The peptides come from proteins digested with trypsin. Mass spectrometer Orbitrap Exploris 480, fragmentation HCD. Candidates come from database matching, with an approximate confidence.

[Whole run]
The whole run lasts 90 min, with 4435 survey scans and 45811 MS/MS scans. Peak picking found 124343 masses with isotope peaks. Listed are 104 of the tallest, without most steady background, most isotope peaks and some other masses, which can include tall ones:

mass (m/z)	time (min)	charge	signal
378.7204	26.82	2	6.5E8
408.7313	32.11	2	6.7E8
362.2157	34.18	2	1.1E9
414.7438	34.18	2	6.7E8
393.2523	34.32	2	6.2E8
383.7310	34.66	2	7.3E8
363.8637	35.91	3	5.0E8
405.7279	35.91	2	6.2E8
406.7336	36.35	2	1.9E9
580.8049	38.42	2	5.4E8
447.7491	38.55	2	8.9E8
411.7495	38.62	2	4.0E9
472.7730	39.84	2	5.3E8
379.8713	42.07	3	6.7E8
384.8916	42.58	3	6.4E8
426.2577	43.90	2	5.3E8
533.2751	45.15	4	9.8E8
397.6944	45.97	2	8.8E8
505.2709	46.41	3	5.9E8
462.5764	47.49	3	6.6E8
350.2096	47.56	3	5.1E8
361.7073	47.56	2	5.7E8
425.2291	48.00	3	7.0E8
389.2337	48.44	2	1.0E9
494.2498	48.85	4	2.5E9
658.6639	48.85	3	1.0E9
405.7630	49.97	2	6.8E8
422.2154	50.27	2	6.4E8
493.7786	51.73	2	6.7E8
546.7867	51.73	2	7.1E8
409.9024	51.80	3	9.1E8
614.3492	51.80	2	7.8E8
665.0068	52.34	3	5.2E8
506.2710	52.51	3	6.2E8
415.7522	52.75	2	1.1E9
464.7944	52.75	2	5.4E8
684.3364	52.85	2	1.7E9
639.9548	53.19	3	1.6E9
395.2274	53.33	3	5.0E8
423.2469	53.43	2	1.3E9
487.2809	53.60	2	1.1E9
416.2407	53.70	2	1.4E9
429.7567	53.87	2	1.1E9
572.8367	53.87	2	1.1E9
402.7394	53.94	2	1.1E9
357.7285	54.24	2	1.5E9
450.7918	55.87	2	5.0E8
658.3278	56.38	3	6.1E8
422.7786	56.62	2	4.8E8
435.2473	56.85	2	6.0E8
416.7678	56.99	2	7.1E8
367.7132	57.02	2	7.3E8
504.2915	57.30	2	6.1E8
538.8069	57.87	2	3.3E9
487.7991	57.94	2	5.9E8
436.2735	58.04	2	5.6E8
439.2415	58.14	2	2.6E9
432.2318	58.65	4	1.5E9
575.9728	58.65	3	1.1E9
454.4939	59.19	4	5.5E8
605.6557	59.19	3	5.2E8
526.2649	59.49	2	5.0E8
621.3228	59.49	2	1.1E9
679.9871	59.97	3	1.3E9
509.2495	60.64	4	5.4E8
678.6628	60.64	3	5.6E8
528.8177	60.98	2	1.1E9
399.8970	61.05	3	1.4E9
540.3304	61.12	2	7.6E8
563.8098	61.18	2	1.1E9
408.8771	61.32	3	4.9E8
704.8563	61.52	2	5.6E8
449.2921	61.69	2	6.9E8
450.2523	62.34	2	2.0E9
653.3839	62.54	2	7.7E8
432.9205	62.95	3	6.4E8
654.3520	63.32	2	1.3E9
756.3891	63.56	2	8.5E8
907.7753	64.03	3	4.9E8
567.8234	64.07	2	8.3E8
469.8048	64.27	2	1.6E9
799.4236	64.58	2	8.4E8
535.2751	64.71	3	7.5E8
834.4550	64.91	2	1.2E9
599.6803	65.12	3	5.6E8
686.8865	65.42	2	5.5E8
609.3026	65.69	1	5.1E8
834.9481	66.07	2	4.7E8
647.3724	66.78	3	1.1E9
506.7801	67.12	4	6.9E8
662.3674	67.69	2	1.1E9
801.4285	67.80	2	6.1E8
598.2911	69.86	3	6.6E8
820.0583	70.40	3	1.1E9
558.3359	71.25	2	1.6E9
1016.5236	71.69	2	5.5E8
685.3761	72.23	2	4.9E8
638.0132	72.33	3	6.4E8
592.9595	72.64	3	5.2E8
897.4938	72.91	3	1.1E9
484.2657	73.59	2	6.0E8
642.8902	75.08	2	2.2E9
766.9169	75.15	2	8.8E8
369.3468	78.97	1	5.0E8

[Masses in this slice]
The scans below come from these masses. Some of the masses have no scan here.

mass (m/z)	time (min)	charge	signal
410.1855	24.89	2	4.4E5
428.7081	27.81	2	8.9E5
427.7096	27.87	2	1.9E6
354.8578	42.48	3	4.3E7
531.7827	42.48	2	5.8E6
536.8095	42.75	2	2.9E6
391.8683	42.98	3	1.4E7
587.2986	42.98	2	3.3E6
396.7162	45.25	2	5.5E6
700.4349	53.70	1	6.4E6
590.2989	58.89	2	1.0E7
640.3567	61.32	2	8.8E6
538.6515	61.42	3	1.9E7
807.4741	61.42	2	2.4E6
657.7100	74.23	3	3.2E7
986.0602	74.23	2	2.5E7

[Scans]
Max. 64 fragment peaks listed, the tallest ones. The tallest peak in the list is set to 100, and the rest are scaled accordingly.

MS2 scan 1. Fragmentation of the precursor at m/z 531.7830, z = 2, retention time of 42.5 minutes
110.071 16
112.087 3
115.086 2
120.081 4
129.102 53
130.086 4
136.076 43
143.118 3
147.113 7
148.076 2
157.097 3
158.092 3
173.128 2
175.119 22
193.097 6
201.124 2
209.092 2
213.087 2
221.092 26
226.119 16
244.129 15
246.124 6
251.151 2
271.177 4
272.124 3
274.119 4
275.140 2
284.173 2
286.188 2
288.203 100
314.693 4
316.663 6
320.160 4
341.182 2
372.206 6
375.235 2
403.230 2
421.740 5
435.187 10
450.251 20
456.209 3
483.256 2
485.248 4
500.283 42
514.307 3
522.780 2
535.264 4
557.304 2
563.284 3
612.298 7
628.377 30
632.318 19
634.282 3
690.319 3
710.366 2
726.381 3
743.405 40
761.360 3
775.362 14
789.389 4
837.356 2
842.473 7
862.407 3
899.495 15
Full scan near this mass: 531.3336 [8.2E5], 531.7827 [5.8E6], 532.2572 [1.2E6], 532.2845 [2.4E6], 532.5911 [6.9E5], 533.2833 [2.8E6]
Candidates, best first:
  YGVDKPDLR (99%)
Fragment ions: 175.12 is y1, 288.20 is y2, 403.23 is y3, 500.28 is y4, 628.38 is y5, 314.69 is y5^2+, 743.41 is y6, 372.21 is y6^2+, 842.47 is y7, 421.74 is y7^2+, 899.50 is y8, 450.25 is y8^2+, 221.09 is b2, 320.16 is b3, 435.19 is b4, 563.28 is b5, 775.36 is b7, 158.09 is y1-17, 271.18 is y2-17, 483.26 is y4-17, 726.38 is y6-17, 193.10 is a2, 522.78 is precursor-18^2+, 129.10 is internal GV-28, 157.10 is internal GV, 213.09 is internal PD, 244.13 is internal DK, 272.12 is internal GVD, 341.18 is internal DKP, 456.21 is internal DKPD, 112.09 is R-17 immonium, 136.08 is Y immonium

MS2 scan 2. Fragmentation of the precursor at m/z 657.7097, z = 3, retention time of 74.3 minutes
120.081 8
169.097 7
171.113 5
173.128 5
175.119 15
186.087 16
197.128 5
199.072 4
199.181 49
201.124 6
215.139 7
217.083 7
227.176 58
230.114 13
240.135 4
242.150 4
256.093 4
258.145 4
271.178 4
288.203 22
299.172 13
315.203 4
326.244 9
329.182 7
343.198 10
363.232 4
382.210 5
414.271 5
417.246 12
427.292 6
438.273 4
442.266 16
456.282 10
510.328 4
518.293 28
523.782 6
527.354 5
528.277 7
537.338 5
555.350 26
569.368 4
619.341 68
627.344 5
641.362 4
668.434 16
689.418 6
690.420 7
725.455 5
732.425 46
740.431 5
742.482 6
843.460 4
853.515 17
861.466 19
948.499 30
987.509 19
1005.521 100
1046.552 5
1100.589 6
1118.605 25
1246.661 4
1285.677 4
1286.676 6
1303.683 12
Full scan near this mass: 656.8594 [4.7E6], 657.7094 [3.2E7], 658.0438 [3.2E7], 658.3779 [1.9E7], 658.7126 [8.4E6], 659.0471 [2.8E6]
Candidates, best first:
  ILVTGALGQIGSELTTELR (99%)
Fragment ions: 175.12 is y1, 288.20 is y2, 417.25 is y3, 518.29 is y4, 619.34 is y5, 732.43 is y6, 861.47 is y7, 948.50 is y8, 1005.52 is y9, 1118.61 is y10, 1246.66 is y11, 1303.68 is y12, 227.18 is b2, 326.24 is b3, 427.29 is b4, 555.35 is b6, 668.43 is b7, 725.46 is b8, 853.52 is b9, 271.18 is y2-17, 843.46 is y7-18, 987.51 is y9-18, 1100.59 is y10-18, 1285.68 is y12-18, 537.34 is b6-18, 199.18 is a2, 527.35 is a6, 171.11 is internal LG, 173.13 is internal VT-28, 186.09 is internal GQ, 197.13 is internal LT-18, 199.07 is internal SE-18, 201.12 is internal VT, 215.14 is internal LT, 217.08 is internal SE, 230.11 is internal TGA, 240.14 is internal VTG-18, 242.15 is internal QI, 258.15 is internal VTG, 299.17 is internal LGQ, 329.18 is internal VTGA, 343.20 is internal TGAL, 1286.68 is y12-18 iso1

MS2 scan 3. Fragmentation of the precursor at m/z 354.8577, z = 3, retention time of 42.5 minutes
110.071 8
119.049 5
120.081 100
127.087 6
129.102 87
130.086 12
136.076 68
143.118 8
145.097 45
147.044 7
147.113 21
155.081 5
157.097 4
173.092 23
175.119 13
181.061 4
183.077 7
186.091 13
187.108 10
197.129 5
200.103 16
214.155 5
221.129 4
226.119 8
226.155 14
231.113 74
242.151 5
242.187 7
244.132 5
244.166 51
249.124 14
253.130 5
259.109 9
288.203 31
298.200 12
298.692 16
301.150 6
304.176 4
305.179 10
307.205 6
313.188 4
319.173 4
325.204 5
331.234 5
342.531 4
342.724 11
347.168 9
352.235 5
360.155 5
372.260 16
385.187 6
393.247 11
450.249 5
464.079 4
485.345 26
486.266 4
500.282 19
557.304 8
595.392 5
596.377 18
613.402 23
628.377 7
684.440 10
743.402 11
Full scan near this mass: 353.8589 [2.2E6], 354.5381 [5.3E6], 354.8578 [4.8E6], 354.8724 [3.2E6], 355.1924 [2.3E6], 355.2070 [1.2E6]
Same neutral mass as scan 1, in a different charge state and at about the same time. Shared peaks include scan 1's y1, y2, y4, y5, y6 and y8^2+.
Candidates, best first:
  YGVDKPDLR (99%)
Fragment ions: 175.12 is y1, 288.20 is y2, 500.28 is y4, 628.38 is y5, 743.40 is y6, 450.25 is y8^2+, 136.08 is Y immonium
Probably mixed in: EFTAQIKPK, 3+, precursor 354.54. Ions: 147.11 is y1, 244.17 is y2, 372.26 is y3, 485.35 is y4, 613.40 is y5, 684.44 is y6

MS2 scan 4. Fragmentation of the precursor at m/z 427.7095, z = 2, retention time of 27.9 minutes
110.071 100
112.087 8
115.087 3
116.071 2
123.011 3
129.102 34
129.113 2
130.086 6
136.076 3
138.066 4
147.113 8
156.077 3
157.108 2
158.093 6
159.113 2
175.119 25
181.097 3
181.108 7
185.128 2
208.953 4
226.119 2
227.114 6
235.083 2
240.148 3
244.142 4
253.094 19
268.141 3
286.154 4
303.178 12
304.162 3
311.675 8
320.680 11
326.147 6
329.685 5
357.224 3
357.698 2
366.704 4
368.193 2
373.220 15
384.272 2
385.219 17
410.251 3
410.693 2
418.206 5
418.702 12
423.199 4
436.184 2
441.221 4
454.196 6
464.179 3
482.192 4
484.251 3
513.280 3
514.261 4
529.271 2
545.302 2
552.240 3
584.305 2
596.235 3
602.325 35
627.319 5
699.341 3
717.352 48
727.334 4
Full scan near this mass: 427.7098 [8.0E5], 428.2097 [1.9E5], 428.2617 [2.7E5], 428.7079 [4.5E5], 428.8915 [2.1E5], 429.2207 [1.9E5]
Candidates, best first:
  HDGLEQR (99%)
Fragment ions: 175.12 is y1, 303.18 is y2, 545.30 is y4, 602.33 is y5, 717.35 is y6, 253.09 is b2, 423.20 is b4, 552.24 is b5, 157.11 is y1-18, 158.09 is y1-17, 286.15 is y2-17, 699.34 is y6-18, 235.08 is b2-18, 418.70 is precursor-18^2+, 110.07 is H immonium, 112.09 is R-17 immonium, 129.11 is R immonium

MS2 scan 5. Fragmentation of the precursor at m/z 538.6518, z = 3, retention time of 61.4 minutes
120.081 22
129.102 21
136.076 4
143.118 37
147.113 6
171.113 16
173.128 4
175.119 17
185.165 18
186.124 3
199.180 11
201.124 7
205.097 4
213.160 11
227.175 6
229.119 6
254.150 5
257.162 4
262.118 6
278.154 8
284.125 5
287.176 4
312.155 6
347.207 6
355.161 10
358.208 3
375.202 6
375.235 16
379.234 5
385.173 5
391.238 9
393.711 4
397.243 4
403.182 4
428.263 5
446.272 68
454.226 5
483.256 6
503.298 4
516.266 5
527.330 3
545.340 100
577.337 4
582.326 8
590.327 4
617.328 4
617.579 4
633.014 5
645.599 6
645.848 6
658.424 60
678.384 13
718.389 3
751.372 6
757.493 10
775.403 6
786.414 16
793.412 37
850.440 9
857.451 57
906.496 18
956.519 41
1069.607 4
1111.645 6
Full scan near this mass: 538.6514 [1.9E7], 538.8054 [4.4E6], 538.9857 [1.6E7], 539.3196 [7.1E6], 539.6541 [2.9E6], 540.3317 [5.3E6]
Candidates, best first:
  FGGLKPDAAVIVATVR (99%)
Fragment ions: 175.12 is y1, 375.24 is y3, 446.27 is y4, 545.34 is y5, 658.42 is y6, 757.49 is y7, 1111.65 is y11, 205.10 is b2, 262.12 is b3, 375.20 is b4, 503.30 is b5, 786.41 is b8, 393.71 is b8^2+, 857.45 is b9, 956.52 is b10, 1069.61 is b11, 257.16 is y2-17, 358.21 is y3-17, 428.26 is y4-18, 527.33 is y5-18, 347.21 is a4, 143.12 is internal GL-28, 171.11 is internal GL, 173.13 is internal TV-28, 185.17 is internal VI-28, 201.12 is internal TV, 213.16 is internal VI, 284.13 is internal PDA, 355.16 is internal PDAA, 454.23 is internal PDAAV, 120.08 is F immonium

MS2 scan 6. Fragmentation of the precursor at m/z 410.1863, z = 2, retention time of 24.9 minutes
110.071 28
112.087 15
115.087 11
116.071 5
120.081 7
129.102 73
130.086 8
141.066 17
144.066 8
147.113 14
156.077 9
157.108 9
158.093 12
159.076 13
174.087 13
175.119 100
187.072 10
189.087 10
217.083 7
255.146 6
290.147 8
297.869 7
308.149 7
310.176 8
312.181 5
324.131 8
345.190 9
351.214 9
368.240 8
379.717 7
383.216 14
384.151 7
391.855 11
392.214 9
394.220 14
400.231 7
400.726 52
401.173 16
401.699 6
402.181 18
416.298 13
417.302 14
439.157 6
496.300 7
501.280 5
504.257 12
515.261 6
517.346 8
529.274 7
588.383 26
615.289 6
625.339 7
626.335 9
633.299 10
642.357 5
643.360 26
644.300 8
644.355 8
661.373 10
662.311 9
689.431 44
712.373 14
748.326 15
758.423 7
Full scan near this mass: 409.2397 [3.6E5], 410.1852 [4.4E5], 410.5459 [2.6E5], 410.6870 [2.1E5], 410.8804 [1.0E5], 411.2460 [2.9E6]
Candidates, best first:
  ADEGHYK (90%)
Fragment ions: 147.11 is y1, 310.18 is y2, 504.26 is y4, 633.30 is y5, 748.33 is y6, 187.07 is b2, 129.10 is y1-18, 130.09 is y1-17, 615.29 is y5-18, 308.15 is y5-18^2+, 159.08 is a2, 110.07 is H immonium
Probably mixed in: RGVSEDR, 2+, precursor 409.71. Ions: 175.12 is y1, 290.15 is y2, 400.23 is b4, 529.27 is b5, 644.30 is b6, 662.31 is y6

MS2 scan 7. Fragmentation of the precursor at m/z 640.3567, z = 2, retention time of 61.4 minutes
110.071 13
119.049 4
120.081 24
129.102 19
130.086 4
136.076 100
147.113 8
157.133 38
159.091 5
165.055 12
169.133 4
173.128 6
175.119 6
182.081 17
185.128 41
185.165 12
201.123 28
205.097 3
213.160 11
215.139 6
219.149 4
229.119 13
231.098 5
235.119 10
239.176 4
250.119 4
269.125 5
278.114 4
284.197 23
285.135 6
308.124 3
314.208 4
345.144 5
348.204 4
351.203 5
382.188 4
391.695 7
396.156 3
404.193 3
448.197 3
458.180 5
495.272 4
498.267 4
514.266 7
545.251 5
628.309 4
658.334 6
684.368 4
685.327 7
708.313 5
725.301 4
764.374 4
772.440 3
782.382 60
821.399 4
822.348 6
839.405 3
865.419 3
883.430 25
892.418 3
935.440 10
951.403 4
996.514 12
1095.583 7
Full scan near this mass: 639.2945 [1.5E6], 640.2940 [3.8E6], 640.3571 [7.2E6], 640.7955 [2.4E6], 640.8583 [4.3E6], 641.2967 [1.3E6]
Candidates, best first:
  AIVLTPGNYGFK (99%)
Fragment ions: 147.11 is y1, 351.20 is y3, 514.27 is y4, 628.31 is y5, 685.33 is y6, 782.38 is y7, 391.70 is y7^2+, 883.43 is y8, 996.51 is y9, 1095.58 is y10, 185.13 is b2, 284.20 is b3, 129.10 is y1-18, 130.09 is y1-17, 865.42 is y8-18, 157.13 is a2, 185.17 is internal IV-28, 205.10 is internal GF, 213.16 is internal IV, 215.14 is internal LT, 250.12 is internal NY-28, 269.13 is internal PGN, 278.11 is internal NY, 314.21 is internal VLT, 120.08 is F immonium, 136.08 is Y immonium

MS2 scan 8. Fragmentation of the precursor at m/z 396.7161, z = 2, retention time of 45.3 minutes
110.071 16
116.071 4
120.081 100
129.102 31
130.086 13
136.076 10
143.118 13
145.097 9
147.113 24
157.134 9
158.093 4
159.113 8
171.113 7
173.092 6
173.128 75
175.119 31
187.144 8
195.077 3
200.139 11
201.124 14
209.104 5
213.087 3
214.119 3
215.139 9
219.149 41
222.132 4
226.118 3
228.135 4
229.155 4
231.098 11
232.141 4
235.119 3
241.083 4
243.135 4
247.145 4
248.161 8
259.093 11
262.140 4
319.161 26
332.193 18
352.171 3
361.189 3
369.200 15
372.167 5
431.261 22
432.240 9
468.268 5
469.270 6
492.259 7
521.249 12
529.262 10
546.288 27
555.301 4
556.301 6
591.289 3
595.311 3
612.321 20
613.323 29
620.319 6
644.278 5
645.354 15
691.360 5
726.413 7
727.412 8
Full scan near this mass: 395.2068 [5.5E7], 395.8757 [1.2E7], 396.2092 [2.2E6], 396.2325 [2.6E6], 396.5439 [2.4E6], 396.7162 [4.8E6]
Candidates, best first:
  FVNIGDK (99%)
Fragment ions: 147.11 is y1, 262.14 is y2, 319.16 is y3, 432.24 is y4, 546.29 is y5, 645.35 is y6, 247.15 is b2, 361.19 is b3, 129.10 is y1-18, 130.09 is y1-17, 529.26 is y5-17, 219.15 is a2, 120.08 is F immonium

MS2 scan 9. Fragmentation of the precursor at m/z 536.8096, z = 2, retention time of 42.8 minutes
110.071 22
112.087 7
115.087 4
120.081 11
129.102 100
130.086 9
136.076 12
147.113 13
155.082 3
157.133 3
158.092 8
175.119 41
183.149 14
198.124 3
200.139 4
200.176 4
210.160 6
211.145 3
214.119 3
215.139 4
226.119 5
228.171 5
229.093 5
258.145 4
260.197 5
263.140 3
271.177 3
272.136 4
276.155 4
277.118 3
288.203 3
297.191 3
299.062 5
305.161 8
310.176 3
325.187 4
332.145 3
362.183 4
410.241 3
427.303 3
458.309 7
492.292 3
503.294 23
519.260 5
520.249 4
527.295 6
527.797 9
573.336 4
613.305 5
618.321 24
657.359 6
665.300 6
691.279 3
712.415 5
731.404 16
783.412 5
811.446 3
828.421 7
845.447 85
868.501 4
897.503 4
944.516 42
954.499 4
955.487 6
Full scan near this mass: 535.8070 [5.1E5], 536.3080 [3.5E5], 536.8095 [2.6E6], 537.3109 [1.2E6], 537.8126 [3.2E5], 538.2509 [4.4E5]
Candidates, best first:
  KVNIDTNIR (99%)
Fragment ions: 175.12 is y1, 288.20 is y2, 503.29 is y4, 618.32 is y5, 731.40 is y6, 845.45 is y7, 944.52 is y8, 228.17 is b2, 158.09 is y1-17, 271.18 is y2-17, 828.42 is y7-17, 210.16 is b2-18, 211.15 is b2-17, 325.19 is b3-17, 200.18 is a2, 214.12 is internal VN, 112.09 is R-17 immonium

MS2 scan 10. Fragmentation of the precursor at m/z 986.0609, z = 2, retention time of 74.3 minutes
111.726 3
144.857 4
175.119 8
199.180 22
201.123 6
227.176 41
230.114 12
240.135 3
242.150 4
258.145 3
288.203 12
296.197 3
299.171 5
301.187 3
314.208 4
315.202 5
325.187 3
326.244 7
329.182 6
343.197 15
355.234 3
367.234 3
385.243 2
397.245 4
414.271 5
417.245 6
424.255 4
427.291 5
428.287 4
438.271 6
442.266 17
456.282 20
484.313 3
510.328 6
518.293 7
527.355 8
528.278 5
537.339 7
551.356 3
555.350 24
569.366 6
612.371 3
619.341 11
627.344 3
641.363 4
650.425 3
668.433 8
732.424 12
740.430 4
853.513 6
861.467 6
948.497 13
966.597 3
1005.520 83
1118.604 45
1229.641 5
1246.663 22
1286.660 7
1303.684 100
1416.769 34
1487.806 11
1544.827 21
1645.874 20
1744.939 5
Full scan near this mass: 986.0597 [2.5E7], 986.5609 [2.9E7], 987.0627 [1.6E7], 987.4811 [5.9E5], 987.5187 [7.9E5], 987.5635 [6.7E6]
The same neutral mass as scan 2, at another charge and at about the same time. Shared peaks include that scan's y5, y6, y7, y8, y9, y10, y11 and y12.
Candidates, best first:
  ILVTGALGQIGSELTTELR (99%)
Fragment ions: 175.12 is y1, 288.20 is y2, 417.25 is y3, 518.29 is y4, 619.34 is y5, 732.42 is y6, 861.47 is y7, 948.50 is y8, 1005.52 is y9, 1118.60 is y10, 1246.66 is y11, 1303.68 is y12, 1416.77 is y13, 1487.81 is y14, 1544.83 is y15, 1645.87 is y16, 1744.94 is y17, 227.18 is b2, 326.24 is b3, 427.29 is b4, 484.31 is b5, 555.35 is b6, 668.43 is b7, 853.51 is b9, 966.60 is b10, 1229.64 is y11-17, 1286.66 is y12-17, 537.34 is b6-18, 650.43 is b7-18, 199.18 is a2, 527.36 is a6, 201.12 is internal VT, 230.11 is internal TGA, 240.14 is internal VTG-18, 242.15 is internal QI, 258.15 is internal VTG, 296.20 is internal LVT-18, 299.17 is internal LGQ, 314.21 is internal LVT, 329.18 is internal VTGA, 343.20 is internal TGAL

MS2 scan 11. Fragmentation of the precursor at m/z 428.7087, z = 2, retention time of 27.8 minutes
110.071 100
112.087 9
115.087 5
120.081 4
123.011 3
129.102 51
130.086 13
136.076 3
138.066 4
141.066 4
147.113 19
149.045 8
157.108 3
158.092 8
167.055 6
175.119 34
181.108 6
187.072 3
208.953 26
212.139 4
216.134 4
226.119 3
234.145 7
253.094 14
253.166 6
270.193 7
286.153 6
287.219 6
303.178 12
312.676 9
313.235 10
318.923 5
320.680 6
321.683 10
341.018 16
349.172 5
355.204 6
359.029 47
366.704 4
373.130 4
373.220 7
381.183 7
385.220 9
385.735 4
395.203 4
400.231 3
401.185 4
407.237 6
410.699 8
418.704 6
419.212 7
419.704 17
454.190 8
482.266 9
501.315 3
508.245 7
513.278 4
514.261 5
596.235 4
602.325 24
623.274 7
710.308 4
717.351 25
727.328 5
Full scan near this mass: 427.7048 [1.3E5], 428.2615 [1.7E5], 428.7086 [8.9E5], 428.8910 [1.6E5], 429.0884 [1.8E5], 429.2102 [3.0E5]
Candidates, best first:
  HDGLEQR isolated at M+2 (90%)
Fragment ions: 175.12 is y1, 303.18 is y2, 602.33 is y5, 717.35 is y6, 253.09 is b2, 157.11 is y1-18, 158.09 is y1-17, 286.15 is y2-17, 418.70 is precursor-18^2+, 110.07 is H immonium, 112.09 is R-17 immonium

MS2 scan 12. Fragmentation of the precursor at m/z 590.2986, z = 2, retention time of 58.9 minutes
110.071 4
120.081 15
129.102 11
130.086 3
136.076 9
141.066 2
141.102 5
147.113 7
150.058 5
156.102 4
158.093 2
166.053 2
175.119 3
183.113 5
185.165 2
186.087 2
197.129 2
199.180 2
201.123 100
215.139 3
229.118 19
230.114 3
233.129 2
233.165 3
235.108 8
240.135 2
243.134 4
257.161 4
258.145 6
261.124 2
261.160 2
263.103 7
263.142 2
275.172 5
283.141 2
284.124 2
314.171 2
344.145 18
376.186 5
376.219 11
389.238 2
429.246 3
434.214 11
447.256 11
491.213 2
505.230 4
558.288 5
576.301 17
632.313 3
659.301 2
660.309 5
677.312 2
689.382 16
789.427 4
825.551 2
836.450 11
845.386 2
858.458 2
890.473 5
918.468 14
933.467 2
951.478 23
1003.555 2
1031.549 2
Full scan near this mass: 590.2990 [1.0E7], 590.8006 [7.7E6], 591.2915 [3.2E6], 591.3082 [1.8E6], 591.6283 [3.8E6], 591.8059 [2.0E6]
Candidates, best first:
  DIDFIEATQK (99%)
Fragment ions: 147.11 is y1, 275.17 is y2, 376.22 is y3, 447.26 is y4, 576.30 is y5, 689.38 is y6, 836.45 is y7, 951.48 is y8, 229.12 is b2, 344.15 is b3, 491.21 is b4, 129.10 is y1-18, 130.09 is y1-17, 257.16 is y2-18, 258.15 is y2-17, 429.25 is y4-18, 558.29 is y5-18, 933.47 is y8-18, 201.12 is a2, 215.14 is internal IE-28, 230.11 is internal TQ, 233.17 is internal FI-28, 235.11 is internal DF-28, 243.13 is internal IE, 261.16 is internal FI, 263.10 is internal DF, 314.17 is internal IEA, 376.19 is internal IDF, 505.23 is internal DFIE, 120.08 is F immonium

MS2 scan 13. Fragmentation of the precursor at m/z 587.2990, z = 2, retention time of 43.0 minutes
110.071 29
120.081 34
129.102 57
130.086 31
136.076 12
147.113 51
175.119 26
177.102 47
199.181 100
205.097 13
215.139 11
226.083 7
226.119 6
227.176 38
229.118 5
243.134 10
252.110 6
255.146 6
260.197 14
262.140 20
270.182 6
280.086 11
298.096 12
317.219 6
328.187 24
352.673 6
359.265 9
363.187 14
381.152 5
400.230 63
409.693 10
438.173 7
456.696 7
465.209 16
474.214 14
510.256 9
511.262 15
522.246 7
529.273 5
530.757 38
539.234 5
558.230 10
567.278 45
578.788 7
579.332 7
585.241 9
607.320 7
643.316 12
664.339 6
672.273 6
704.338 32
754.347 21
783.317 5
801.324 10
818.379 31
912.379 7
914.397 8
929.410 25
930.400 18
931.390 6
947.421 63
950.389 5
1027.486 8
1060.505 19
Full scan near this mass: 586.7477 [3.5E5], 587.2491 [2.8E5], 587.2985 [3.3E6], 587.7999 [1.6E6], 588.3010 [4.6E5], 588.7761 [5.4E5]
Candidates, best first:
  LLENHGFTDK (99%)
Fragment ions: 147.11 is y1, 262.14 is y2, 363.19 is y3, 510.26 is y4, 567.28 is y5, 704.34 is y6, 352.67 is y6^2+, 818.38 is y7, 409.69 is y7^2+, 947.42 is y8, 474.21 is y8^2+, 1060.51 is y9, 530.76 is y9^2+, 227.18 is b2, 607.32 is b5, 664.34 is b6, 1027.49 is b9, 129.10 is y1-18, 130.09 is y1-17, 929.41 is y8-18, 930.40 is y8-17, 465.21 is y8-18^2+, 522.25 is y9-17^2+, 199.18 is a2, 578.79 is precursor-17^2+, 177.10 is internal GF-28, 205.10 is internal GF, 215.14 is internal LE-28, 243.13 is internal LE, 252.11 is internal NH, 381.15 is internal ENH, 438.17 is internal ENHG, 110.07 is H immonium, 120.08 is F immonium

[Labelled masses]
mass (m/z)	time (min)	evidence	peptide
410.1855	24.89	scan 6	ADEGHYK
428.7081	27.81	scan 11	HDGLEQR isolated at M+2
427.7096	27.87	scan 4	HDGLEQR
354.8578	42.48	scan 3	YGVDKPDLR
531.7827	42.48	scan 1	YGVDKPDLR
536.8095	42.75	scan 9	KVNIDTNIR
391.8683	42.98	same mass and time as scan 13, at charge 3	LLENHGFTDK
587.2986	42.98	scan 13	LLENHGFTDK
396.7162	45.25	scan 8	FVNIGDK
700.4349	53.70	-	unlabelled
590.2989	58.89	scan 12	DIDFIEATQK
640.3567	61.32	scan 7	AIVLTPGNYGFK
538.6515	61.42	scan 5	FGGLKPDAAVIVATVR
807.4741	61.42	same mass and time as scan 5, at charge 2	FGGLKPDAAVIVATVR
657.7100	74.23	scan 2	ILVTGALGQIGSELTTELR
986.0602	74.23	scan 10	ILVTGALGQIGSELTTELR